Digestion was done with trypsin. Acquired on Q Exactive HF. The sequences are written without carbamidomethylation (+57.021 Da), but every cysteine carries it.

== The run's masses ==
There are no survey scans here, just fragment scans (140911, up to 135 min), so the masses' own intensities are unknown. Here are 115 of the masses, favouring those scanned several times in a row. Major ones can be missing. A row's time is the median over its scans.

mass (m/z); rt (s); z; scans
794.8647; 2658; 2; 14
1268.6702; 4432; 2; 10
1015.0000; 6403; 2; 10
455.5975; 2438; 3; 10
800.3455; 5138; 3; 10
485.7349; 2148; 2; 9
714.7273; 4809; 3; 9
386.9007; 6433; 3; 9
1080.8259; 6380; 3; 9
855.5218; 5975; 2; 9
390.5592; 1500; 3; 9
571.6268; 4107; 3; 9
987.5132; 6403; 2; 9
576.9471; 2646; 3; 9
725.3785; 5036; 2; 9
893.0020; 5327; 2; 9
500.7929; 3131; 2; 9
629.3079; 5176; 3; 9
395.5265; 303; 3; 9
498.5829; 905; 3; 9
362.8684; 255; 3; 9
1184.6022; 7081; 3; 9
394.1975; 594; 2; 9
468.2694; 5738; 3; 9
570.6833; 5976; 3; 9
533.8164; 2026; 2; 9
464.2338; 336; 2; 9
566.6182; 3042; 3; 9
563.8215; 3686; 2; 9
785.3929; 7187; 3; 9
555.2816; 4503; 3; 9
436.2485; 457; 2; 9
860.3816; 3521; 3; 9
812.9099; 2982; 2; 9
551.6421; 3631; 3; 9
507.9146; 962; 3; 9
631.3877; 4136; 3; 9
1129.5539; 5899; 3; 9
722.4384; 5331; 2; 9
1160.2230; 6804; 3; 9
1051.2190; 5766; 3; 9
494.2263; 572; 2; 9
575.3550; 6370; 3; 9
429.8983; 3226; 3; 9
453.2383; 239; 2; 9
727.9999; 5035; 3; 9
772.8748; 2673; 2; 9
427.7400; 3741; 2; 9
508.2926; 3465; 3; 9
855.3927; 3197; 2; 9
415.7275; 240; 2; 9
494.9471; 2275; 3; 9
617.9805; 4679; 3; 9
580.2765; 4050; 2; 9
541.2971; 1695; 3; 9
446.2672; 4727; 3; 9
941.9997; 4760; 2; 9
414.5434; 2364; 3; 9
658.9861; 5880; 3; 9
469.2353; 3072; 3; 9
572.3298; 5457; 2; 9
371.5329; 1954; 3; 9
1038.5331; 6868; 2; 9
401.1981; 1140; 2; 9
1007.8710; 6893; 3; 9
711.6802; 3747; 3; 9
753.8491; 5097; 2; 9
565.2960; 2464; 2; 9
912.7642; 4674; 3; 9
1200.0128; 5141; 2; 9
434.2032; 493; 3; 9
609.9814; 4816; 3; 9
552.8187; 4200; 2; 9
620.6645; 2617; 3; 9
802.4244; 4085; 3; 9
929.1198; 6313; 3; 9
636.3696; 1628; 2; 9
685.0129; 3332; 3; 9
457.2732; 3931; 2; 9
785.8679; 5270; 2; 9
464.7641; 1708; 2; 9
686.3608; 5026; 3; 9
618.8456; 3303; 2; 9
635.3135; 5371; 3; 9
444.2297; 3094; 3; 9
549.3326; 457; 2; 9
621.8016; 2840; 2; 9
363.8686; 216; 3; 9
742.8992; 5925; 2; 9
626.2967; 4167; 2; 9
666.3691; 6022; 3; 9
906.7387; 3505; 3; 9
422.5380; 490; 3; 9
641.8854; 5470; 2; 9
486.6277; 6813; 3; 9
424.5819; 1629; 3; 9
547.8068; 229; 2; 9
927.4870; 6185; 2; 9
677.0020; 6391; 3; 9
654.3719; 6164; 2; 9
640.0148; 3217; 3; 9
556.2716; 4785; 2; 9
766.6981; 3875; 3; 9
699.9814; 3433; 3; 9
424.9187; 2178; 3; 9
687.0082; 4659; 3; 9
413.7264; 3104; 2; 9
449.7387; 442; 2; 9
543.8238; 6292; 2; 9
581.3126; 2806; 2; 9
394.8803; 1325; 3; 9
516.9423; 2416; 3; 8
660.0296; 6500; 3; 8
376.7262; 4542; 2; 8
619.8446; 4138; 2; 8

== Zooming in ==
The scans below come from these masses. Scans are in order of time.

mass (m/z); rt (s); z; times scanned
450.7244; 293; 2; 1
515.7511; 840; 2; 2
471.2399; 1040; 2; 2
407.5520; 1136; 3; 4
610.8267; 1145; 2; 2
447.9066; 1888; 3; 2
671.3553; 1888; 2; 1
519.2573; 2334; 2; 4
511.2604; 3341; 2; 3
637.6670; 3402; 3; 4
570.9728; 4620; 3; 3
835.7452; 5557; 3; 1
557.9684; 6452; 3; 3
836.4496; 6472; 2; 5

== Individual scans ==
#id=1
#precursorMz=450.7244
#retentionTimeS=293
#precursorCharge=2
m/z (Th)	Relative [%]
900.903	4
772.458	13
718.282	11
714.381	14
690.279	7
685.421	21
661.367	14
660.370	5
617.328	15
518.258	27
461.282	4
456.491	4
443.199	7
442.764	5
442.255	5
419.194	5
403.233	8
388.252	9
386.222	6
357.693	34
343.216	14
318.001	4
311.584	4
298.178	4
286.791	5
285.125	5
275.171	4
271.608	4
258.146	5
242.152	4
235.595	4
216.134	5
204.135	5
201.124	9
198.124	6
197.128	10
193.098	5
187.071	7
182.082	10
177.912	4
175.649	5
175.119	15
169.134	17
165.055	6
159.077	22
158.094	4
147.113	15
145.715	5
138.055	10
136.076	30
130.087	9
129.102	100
Suggested sequence: DAPVDAQGK
Reliability: good, 95%
Explained peaks:
129.102 → y1-H2O
357.693 → y7(2+)
518.258 → y5
159.077 → a2
147.113 → y1
617.328 → y6
714.381 → y7
130.087 → y1-NH3
403.233 → y4
187.071 → b2
204.135 → y2

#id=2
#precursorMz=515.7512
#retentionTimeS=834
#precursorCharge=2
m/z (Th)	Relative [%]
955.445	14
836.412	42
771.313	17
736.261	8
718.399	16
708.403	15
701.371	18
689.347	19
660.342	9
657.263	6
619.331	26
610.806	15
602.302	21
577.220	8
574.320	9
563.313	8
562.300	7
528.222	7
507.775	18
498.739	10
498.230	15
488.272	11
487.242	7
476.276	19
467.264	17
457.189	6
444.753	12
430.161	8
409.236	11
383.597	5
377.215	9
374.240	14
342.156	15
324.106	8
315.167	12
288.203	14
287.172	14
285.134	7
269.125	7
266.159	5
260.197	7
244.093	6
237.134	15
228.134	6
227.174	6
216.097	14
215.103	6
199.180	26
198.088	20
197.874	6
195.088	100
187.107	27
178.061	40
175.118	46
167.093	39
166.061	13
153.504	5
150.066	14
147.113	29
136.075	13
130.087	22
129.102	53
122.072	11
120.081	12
Suggested sequence: GHFDAENIK
Reliability: firm, 99%
Explained peaks:
195.088 → b2
129.102 → y1-H2O
836.412 → y7
167.093 → a2
147.113 → y1
130.087 → y1-NH3
689.347 → y6
771.313 → b7
342.156 → b3
374.240 → y3
120.081 → imm. F
574.320 → y5
260.197 → y2
528.222 → b5
487.242 → y8(2+)
657.263 → b6

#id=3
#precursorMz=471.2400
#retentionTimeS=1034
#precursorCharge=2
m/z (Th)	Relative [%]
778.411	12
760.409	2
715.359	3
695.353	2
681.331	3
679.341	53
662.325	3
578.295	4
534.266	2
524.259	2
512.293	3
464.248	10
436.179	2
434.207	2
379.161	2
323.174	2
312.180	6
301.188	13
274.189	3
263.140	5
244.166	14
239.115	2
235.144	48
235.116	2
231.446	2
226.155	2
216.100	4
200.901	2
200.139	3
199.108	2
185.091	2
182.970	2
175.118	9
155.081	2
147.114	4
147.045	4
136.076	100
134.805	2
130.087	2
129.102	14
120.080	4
Suggested sequence: YVTNYGPK
Reliability: firm, 99%
Explained peaks:
136.076 → imm. Y
679.341 → y6
235.144 → a2
129.102 → y1-H2O
244.166 → y2
301.188 → y3
778.411 → y7
464.248 → y4
263.140 → b2
578.295 → y5
216.100 → int. TN
147.114 → y1
226.155 → y2-H2O
379.161 → int. TNY
130.087 → y1-NH3
155.081 → int. GP

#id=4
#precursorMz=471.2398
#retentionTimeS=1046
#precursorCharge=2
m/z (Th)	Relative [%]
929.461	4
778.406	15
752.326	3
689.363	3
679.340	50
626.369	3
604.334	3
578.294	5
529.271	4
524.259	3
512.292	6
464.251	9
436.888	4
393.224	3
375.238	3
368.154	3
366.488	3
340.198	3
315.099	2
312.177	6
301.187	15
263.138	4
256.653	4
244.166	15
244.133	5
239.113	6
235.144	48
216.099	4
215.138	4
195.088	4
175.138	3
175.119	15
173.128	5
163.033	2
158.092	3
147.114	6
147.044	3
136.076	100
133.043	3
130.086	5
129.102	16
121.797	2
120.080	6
Same precursor as scan 3 and at about the same time. Recurring here: scan 3's b2, y1, y2, y3, y4, y5, y6 and y7.
Suggested sequence: YVTNYGPK
Reliability: firm, 99%
Explained peaks:
136.076 → imm. Y
679.340 → y6
235.144 → a2
129.102 → y1-H2O
778.406 → y7
244.166 → y2
301.187 → y3
464.251 → y4
147.114 → y1
578.294 → y5
130.086 → y1-NH3
263.138 → b2
216.099 → int. TN

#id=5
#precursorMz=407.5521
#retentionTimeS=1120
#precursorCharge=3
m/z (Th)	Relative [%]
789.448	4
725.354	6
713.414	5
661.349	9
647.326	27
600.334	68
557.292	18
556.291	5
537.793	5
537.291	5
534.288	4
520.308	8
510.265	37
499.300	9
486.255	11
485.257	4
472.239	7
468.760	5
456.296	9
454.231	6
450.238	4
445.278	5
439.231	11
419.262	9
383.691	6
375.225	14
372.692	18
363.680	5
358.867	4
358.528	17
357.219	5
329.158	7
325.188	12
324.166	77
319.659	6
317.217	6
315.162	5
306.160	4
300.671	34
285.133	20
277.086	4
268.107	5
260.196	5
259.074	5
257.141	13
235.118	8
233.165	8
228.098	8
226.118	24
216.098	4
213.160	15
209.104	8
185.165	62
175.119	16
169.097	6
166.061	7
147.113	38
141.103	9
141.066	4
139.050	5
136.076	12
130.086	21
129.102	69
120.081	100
Suggested sequence: FHFKTDQGIK
Reliability: firm, 99%
Explained peaks:
120.081 → imm. F
129.102 → y1-H2O
147.113 → y1
130.086 → y1-NH3
285.133 → b2
358.528 → y9(3+)
257.141 → a2
661.349 → b5
317.217 → y3
445.278 → y4
260.196 → y2
468.760 → y8(2+)
537.793 → y9(2+) 13C
537.291 → y9(2+)
789.448 → y7

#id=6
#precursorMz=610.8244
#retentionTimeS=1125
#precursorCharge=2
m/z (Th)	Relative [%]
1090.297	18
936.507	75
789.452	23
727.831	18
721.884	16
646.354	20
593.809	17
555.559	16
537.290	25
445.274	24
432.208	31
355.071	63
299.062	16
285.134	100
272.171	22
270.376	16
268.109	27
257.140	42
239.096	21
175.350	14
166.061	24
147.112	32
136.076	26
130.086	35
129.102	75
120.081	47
The same neutral mass as scan 5, at another charge and at about the same time. Shared peaks include scan 5's b2, y1, y4, y7 and y9(2+).
Suggested sequence: FHFKTDQGIK
Reliability: firm, 99%
Explained peaks:
285.134 → b2
936.507 → y8
129.102 → y1-H2O
120.081 → imm. F
257.140 → a2
130.086 → y1-NH3
147.112 → y1
432.208 → b3
537.290 → y9(2+)
445.274 → y4
789.452 → y7

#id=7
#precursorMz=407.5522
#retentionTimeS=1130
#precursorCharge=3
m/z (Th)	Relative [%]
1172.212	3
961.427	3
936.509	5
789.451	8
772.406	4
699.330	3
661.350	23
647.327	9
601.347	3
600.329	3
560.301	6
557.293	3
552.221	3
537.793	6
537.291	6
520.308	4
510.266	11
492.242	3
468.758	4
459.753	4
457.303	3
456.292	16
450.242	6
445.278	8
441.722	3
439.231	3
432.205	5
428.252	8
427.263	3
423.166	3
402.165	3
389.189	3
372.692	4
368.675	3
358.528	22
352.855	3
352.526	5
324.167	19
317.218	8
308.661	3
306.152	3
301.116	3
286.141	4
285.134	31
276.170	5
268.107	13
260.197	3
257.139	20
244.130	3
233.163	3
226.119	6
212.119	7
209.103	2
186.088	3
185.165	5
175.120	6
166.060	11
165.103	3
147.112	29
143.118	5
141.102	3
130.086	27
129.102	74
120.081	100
Same precursor as scan 5 and at about the same time. Recurring here: scan 5's y1, y2, y3, y4, y7, y8(2+), y9(2+) and y9(3+).
Suggested sequence: FHFKTDQGIK
Reliability: firm, 99%
Explained peaks:
120.081 → imm. F
129.102 → y1-H2O
285.134 → b2
147.112 → y1
130.086 → y1-NH3
661.350 → b5
358.528 → y9(3+)
257.139 → a2
428.252 → y4-NH3
789.451 → y7
317.218 → y3
445.278 → y4
560.301 → b4
537.793 → y9(2+) 13C
537.291 → y9(2+)
276.170 → int. FK
432.205 → b3
936.509 → y8
772.406 → y7-NH3
459.753 → y8-H2O(2+)
468.758 → y8(2+)
260.197 → y2
186.088 → int. QG
301.116 → int. DQG
427.263 → y4-H2O
402.165 → int. TDQG

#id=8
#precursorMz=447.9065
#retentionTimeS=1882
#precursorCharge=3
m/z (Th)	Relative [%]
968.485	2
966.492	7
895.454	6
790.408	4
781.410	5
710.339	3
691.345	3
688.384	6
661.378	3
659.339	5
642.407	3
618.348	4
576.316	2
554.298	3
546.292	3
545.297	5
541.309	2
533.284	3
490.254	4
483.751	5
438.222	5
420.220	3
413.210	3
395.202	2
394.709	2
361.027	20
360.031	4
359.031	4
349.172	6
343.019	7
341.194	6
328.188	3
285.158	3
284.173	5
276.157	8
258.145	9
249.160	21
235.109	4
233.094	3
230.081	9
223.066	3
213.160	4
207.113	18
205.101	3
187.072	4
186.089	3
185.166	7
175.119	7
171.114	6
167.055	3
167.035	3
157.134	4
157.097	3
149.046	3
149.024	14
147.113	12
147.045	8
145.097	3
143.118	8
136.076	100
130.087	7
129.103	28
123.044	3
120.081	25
Suggested sequence: YIVANYKVDEK
Reliability: firm, 99%
Explained peaks:
136.076 → imm. Y
129.103 → y1-H2O
249.160 → a2
147.113 → y1
258.145 → y2-H2O
276.157 → y2
130.087 → y1-NH3
966.492 → y8
895.454 → y7
483.751 → y8(2+)
781.410 → y6
490.254 → y4
618.348 → y5
533.284 → y9(2+)
285.158 → int. VAN

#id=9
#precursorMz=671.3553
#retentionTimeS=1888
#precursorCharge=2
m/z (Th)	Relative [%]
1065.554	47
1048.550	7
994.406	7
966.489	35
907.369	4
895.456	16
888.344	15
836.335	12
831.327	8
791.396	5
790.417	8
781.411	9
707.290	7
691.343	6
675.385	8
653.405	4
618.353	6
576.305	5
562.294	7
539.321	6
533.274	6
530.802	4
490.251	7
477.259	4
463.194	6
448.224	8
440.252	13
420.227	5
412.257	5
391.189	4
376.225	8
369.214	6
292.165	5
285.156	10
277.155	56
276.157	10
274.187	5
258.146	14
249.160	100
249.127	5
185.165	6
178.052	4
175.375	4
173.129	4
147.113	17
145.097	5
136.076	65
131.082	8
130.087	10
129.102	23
Same neutral mass as scan 8, at another charge and at about the same time. Recurring here: that scan's y1, y2, y4, y5, y6, y7, y8 and y9(2+).
Suggested sequence: YIVANYKVDEK
Reliability: firm, 99%
Explained peaks:
249.160 → a2
136.076 → imm. Y
277.155 → b2
1065.554 → y9
966.489 → y8
129.102 → y1-H2O
147.113 → y1
895.456 → y7
258.146 → y2-H2O
276.157 → y2
285.156 → int. VAN
130.087 → y1-NH3
781.411 → y6
376.225 → b3
448.224 → y7(2+)
490.251 → y4
1048.550 → b9-H2O
618.353 → y5
533.274 → y9(2+)
292.165 → int. YK
391.189 → y3

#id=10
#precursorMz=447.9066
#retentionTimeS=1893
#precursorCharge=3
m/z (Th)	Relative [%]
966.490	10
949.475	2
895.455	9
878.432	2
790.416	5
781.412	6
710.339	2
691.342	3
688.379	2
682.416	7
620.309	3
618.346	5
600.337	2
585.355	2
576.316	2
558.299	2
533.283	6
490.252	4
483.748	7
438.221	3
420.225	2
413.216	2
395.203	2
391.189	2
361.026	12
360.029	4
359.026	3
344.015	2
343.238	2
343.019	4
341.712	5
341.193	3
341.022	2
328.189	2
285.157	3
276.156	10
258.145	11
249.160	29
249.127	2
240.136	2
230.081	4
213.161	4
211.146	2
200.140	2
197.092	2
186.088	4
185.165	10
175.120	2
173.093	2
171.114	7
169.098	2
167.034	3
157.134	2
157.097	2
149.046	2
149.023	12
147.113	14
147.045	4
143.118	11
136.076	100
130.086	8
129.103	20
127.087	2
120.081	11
Same precursor as scan 8 and at about the same time. The peaks in common include scan 8's y2, y4, y5, y6, y7, y8, y8(2+) and y9(2+).
Suggested sequence: YIVANYKVDEK
Reliability: firm, 99%
Explained peaks:
136.076 → imm. Y
249.160 → a2
129.103 → y1-H2O
147.113 → y1
258.145 → y2-H2O
143.118 → int. VA-CO
966.490 → y8
185.165 → int. IV-CO
276.156 → y2
895.455 → y7
130.086 → y1-NH3
171.114 → int. VA
483.748 → y8(2+)
781.412 → y6
533.283 → y9(2+)
618.346 → y5
490.252 → y4
186.088 → int. AN
213.161 → int. IV
285.157 → int. VAN
878.432 → y7-NH3
949.475 → y8-NH3
600.337 → y5-H2O

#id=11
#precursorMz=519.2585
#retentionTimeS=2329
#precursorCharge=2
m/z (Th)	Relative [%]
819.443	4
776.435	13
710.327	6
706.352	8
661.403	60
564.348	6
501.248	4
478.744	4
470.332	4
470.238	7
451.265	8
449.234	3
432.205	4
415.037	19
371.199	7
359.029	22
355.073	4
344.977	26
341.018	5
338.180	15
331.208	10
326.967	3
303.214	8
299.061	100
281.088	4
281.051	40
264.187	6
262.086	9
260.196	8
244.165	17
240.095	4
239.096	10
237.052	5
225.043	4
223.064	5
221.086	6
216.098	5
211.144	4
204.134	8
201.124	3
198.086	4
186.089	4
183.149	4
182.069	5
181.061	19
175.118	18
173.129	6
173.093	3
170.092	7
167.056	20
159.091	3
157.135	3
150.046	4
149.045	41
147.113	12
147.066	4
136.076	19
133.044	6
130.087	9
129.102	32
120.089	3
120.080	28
Suggested sequence: NM(ox)DPLIYR
Reliability: firm, 99%
Explained peaks:
661.403 → y5
136.076 → imm. Y
175.118 → y1
338.180 → y2
776.435 → y6
331.208 → y5(2+)
262.086 → b2
451.265 → y3
564.348 → y4
198.086 → b2-CH4SO

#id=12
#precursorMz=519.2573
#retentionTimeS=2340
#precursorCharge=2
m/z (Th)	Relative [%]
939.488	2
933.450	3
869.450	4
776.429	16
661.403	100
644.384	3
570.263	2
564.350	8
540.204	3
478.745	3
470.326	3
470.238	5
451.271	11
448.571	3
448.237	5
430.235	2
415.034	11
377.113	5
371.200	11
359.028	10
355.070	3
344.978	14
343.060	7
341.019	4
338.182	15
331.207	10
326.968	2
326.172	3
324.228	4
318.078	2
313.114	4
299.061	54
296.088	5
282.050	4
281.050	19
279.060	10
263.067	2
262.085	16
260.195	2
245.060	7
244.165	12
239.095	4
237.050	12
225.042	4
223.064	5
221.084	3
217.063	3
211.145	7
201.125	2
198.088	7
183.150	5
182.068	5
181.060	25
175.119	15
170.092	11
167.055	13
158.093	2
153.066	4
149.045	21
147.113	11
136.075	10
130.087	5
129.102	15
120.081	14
The same precursor as scan 11 and at about the same time. The peaks in common include scan 11's b2, y1, y2, y3, y4, y5, y5(2+) and y6.
Suggested sequence: NM(ox)DPLIYR
Reliability: firm, 99%
Explained peaks:
661.403 → y5
262.085 → b2
776.429 → y6
338.182 → y2
175.119 → y1
451.271 → y3
136.075 → imm. Y
331.207 → y5(2+)
564.350 → y4
245.060 → b2-NH3
198.088 → b2-CH4SO
377.113 → b3
313.114 → b3-CH4SO
324.228 → int. PLI
326.172 → int. DPL
158.093 → y1-NH3

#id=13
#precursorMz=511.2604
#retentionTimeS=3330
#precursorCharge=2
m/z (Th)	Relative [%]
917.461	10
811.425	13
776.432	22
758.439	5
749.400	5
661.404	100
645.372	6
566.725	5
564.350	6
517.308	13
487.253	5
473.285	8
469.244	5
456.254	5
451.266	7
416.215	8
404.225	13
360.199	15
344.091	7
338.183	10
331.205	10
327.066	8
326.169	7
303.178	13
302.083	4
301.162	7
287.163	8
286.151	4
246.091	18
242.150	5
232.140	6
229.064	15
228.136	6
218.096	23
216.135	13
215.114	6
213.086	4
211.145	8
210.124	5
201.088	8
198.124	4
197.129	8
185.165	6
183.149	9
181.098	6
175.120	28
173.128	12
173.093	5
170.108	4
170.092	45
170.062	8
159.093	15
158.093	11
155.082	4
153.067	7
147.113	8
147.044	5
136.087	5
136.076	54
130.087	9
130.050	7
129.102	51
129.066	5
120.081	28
Against scan 12, this peptide measures about 15.99 Da lighter. Shared peaks include that scan's y1, y2, y3, y4, y5, y5(2+) and y6. Shifted by that mass: scan 12's b2 to 246.091.
Suggested sequence: NMDPLIYR
Reliability: firm, 99%
Explained peaks:
661.404 → y5
136.076 → imm. Y
175.120 → y1
218.096 → a2
776.432 → y6
246.091 → b2
229.064 → b2-NH3
158.093 → y1-NH3
331.205 → y5(2+)
338.183 → y2
326.169 → int. DPL
344.091 → b3-NH3
451.266 → y3
564.350 → y4

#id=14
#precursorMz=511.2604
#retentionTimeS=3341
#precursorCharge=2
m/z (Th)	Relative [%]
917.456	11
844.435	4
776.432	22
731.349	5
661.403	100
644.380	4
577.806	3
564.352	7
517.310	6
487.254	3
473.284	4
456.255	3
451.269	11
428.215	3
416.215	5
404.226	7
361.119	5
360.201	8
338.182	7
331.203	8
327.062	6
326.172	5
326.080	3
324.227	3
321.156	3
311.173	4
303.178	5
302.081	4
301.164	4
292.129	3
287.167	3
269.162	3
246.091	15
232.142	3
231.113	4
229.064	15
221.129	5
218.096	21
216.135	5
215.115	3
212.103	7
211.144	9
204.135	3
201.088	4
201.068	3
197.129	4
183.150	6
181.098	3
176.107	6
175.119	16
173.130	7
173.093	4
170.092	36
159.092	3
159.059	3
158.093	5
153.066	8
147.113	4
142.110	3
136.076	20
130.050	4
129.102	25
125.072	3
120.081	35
The same precursor as scan 13 and at about the same time. Recurring here: that scan's b2, y1, y2, y3, y4, y5, y5(2+) and y6.
Suggested sequence: NMDPLIYR
Reliability: firm, 99%
Explained peaks:
661.403 → y5
776.432 → y6
218.096 → a2
136.076 → imm. Y
175.119 → y1
229.064 → b2-NH3
246.091 → b2
451.269 → y3
211.144 → int. PL
331.203 → y5(2+)
564.352 → y4
338.182 → y2
183.150 → int. PL-CO
158.093 → y1-NH3
326.172 → int. DPL
361.119 → b3
644.380 → y5-NH3
321.156 → y2-NH3
324.227 → int. PLI

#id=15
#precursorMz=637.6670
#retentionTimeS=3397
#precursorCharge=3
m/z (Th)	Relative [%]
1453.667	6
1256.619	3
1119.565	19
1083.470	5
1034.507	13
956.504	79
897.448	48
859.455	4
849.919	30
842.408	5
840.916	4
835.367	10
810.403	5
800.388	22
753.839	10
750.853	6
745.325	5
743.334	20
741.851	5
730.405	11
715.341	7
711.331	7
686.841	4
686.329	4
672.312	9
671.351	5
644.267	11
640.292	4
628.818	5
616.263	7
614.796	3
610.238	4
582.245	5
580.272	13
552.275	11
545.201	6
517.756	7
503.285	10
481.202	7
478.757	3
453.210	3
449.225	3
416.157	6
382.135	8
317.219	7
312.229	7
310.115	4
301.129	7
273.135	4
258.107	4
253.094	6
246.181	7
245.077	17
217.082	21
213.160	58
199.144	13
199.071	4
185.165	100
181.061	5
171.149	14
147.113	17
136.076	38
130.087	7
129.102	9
Suggested sequence: no confident match

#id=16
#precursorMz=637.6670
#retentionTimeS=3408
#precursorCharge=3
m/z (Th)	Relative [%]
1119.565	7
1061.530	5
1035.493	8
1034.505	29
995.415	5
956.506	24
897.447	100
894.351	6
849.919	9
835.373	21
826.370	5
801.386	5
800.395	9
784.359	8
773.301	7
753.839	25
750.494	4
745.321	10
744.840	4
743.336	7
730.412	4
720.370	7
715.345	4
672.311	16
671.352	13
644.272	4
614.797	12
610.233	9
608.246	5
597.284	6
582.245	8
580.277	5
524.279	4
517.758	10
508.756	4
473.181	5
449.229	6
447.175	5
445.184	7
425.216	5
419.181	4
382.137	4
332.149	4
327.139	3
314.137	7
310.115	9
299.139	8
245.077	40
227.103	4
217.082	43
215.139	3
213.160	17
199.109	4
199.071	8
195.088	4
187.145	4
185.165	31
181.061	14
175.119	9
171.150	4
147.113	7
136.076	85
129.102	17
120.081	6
Suggested sequence: no reliable match

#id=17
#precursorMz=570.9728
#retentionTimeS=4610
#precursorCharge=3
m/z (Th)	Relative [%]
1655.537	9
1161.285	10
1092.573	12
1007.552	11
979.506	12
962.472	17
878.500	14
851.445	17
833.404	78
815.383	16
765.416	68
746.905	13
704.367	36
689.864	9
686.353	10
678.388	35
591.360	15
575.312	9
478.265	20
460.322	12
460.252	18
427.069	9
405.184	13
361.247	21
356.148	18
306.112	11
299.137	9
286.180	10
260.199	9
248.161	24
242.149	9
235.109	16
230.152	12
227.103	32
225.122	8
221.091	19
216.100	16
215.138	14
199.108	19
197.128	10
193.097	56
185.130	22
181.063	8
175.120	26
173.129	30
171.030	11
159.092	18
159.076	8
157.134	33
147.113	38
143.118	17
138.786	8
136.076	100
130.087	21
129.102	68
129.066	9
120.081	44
Suggested sequence: KTFTPEEISSMVLTK
Reliability: firm, 99%
Explained peaks:
833.404 → b7
765.416 → y7
129.102 → y1-H2O
120.081 → imm. F
147.113 → y1
704.367 → b6
678.388 → y6
227.103 → int. PE
248.161 → y2
130.087 → y1-NH3
361.247 → y3
478.265 → b4
199.108 → int. TP
460.252 → b4-H2O
356.148 → int. PEE
815.383 → b7-H2O
591.360 → y5
215.138 → int. LT
878.500 → y8
405.184 → int. SSMV
460.322 → y4
230.152 → b2
306.112 → int. SSM
1007.552 → y9
686.353 → b6-H2O
197.128 → int. LT-H2O
575.312 → b5

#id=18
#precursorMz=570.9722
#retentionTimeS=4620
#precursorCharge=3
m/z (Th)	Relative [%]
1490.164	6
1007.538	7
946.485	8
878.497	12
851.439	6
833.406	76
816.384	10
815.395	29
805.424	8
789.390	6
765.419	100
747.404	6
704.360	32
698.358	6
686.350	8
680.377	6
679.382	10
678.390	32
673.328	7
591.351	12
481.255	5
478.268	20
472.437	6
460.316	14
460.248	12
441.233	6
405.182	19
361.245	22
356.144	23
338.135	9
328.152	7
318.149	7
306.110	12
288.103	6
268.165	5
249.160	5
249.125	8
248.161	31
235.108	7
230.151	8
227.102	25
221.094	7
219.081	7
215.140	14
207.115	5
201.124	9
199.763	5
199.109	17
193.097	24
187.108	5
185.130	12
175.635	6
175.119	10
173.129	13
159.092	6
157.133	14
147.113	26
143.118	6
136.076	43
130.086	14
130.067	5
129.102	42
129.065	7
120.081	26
Same precursor as scan 17 and at about the same time. Recurring here: that scan's y2, y3, y4, y5, y6, y7, y8 and y9.
Suggested sequence: KTFTPEEISSMVLTK
Reliability: firm, 99%
Explained peaks:
765.419 → y7
833.406 → b7
129.102 → y1-H2O
678.390 → y6
704.360 → b6
248.161 → y2
815.395 → b7-H2O
147.113 → y1
120.081 → imm. F
227.102 → int. PE
356.144 → int. PEE
361.245 → y3
478.268 → b4
405.182 → int. SSMV
199.109 → int. TP
460.316 → y4
130.086 → y1-NH3
215.140 → int. LT
173.129 → int. IS-CO
460.248 → b4-H2O
878.497 → y8
591.351 → y5
306.110 → int. SSM
816.384 → b7-NH3
338.135 → int. PEE-H2O
201.124 → int. IS
686.350 → b6-H2O
230.151 → b2
946.485 → b8
249.125 → int. TF
328.152 → int. TPE
318.149 → int. SMV
1007.538 → y9
219.081 → int. SM
288.103 → int. SSM-H2O
747.404 → y7-H2O

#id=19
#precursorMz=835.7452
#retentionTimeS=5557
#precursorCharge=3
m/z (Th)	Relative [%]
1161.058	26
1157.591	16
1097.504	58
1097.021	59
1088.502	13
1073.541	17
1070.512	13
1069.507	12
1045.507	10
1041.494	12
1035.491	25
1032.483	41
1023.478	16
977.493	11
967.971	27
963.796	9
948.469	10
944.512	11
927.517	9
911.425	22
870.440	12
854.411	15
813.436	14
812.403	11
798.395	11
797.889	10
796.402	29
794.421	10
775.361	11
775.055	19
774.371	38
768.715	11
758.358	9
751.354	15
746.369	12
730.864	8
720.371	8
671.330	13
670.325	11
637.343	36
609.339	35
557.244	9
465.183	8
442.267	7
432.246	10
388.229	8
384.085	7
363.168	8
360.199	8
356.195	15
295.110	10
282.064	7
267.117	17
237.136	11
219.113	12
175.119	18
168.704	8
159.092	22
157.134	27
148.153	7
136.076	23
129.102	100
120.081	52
Suggested sequence: AIKEELDDMFRPLGNCLDNVR
Reliability: firm, 99%
Explained peaks:
1097.021 → y18(2+)
120.081 → imm. F
1032.483 → y17(2+)
774.371 → y19(3+)
796.402 → y13(2+)
157.134 → a2
967.971 → y16(2+)
1161.058 → y19(2+)
911.425 → y15(2+)
175.119 → y1
1157.591 → y10
1023.478 → y17-H2O(2+)
1088.502 → y18-NH3(2+)
1045.507 → b9
758.358 → y6-H2O
388.229 → y3
730.864 → y12(2+)
442.267 → b4

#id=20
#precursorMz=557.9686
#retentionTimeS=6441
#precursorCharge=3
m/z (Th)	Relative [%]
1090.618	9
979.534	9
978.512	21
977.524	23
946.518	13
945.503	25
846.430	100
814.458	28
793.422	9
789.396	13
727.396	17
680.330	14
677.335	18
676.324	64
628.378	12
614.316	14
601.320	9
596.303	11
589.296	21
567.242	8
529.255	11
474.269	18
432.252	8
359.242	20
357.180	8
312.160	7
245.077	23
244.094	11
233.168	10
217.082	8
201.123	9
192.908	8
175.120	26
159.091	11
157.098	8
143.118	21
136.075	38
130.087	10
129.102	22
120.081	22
Suggested sequence: VGTLDQLVGLSDDLAR
Reliability: firm, 99%
Explained peaks:
846.430 → y8
676.324 → y6
175.120 → y1
945.503 → y9
129.102 → a2
589.296 → y5
359.242 → y3
474.269 → y4
727.396 → b7
614.316 → b6
596.303 → b6-H2O
244.094 → int. DQ
201.123 → int. LS
157.098 → b2
357.180 → int. LDQ

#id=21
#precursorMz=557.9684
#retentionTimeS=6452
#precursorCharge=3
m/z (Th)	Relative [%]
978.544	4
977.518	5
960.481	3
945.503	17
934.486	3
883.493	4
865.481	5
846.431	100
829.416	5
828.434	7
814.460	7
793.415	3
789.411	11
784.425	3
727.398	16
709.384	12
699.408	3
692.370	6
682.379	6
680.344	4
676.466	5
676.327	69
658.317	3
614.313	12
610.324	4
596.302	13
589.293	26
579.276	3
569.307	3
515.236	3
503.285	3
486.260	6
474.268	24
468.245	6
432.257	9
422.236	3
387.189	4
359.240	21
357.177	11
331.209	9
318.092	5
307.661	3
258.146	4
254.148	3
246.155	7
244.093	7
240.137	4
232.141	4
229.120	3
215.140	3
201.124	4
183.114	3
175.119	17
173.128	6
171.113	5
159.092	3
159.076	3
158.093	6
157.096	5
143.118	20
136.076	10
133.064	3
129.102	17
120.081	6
Same precursor as scan 20 and at about the same time. Shared peaks include scan 20's b7, y1, y3, y4, y5, y6, y8 and y9.
Suggested sequence: VGTLDQLVGLSDDLAR
Reliability: firm, 99%
Explained peaks:
846.431 → y8
676.327 → y6
589.293 → y5
474.268 → y4
359.240 → y3
143.118 → int. GL-CO
129.102 → a2
175.119 → y1
945.503 → y9
727.398 → b7
596.302 → b6-H2O
614.313 → b6
709.384 → b7-H2O
789.411 → y7
357.177 → int. LDQ
246.155 → y2
244.093 → int. DQ
828.434 → y8-H2O
486.260 → b5
173.128 → int. LS-CO
468.245 → b5-H2O
158.093 → y1-NH3
157.096 → b2
171.113 → int. GL
318.092 → int. SDD
829.416 → y8-NH3
865.481 → b9-H2O
883.493 → b9
258.146 → b3
387.189 → int. GTLD
240.137 → b3-H2O
201.124 → int. LS
699.408 → a7
658.317 → y6-H2O
229.120 → int. LD
215.140 → int. TL
159.076 → int. GT
183.114 → int. LS-H2O

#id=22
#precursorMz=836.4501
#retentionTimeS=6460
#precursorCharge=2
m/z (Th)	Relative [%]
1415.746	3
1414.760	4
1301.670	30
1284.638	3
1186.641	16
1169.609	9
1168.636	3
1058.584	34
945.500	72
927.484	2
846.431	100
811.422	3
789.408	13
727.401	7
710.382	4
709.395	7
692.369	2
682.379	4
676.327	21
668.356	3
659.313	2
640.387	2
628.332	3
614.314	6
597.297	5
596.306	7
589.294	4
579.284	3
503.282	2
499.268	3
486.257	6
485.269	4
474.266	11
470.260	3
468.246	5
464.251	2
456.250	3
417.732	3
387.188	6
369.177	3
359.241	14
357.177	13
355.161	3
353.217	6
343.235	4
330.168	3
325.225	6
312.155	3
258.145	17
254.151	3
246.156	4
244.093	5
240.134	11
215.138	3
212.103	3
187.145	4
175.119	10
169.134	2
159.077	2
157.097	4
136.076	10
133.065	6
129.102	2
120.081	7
The same neutral mass as scan 20, in a different charge state and at about the same time. Shared peaks include that scan's b7, y1, y3, y4, y5, y6, y8 and y9.
Suggested sequence: VGTLDQLVGLSDDLAR
Reliability: firm, 99%
Explained peaks:
846.431 → y8
945.500 → y9
1058.584 → y10
1301.670 → y12
676.327 → y6
258.145 → b3
1186.641 → y11
359.241 → y3
357.177 → int. LDQ
789.408 → y7
474.266 → y4
240.134 → b3-H2O
175.119 → y1
1169.609 → y11-NH3
709.395 → b7-H2O
596.306 → b6-H2O
727.401 → b7
387.188 → int. GTLD
486.257 → b5
614.314 → b6
353.217 → b4-H2O
468.246 → b5-H2O
244.093 → int. DQ
589.294 → y5
1414.760 → y13
187.145 → int. TL-CO
157.097 → b2
246.156 → y2
470.260 → int. LDQL
312.155 → int. TLD-H2O
215.138 → int. TL
330.168 → int. TLD
1284.638 → y12-NH3
1168.636 → y11-H2O
927.484 → y9-H2O
464.251 → y9-H2O(2+)
159.077 → int. GT
129.102 → a2

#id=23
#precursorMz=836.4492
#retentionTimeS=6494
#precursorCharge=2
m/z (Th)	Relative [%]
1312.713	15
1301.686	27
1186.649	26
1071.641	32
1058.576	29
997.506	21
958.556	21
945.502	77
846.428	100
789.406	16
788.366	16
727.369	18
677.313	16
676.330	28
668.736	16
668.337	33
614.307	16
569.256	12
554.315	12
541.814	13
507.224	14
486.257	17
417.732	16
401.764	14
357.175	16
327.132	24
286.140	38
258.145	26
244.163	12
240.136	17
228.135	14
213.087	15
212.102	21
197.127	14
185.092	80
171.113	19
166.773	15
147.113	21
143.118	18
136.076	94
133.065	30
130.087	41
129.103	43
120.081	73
Same neutral mass as scan 20, in a different charge state. Shared peaks include scan 20's b6, y6, y8 and y9.
Suggested sequence: VGTLDQLVGLSDDLAR
Reliability: firm, 99%
Explained peaks:
846.428 → y8
945.502 → y9
129.103 → a2
1058.576 → y10
676.330 → y6
1301.686 → y12
258.145 → b3
1186.649 → y11
486.257 → b5
240.136 → b3-H2O
789.406 → y7
357.175 → int. LDQ
614.307 → b6

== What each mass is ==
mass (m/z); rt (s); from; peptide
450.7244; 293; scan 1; DAPVDAQGK
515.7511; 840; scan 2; GHFDAENIK
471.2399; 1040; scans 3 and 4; YVTNYGPK
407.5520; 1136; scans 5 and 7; FHFKTDQGIK
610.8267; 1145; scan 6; FHFKTDQGIK
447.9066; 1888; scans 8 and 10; YIVANYKVDEK
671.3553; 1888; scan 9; YIVANYKVDEK
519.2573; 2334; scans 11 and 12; NM(ox)DPLIYR
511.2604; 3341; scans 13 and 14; NMDPLIYR
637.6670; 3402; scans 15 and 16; unknown
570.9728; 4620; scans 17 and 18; KTFTPEEISSMVLTK
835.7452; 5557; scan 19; AIKEELDDMFRPLGNCLDNVR
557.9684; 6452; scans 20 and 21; VGTLDQLVGLSDDLAR
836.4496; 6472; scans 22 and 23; VGTLDQLVGLSDDLAR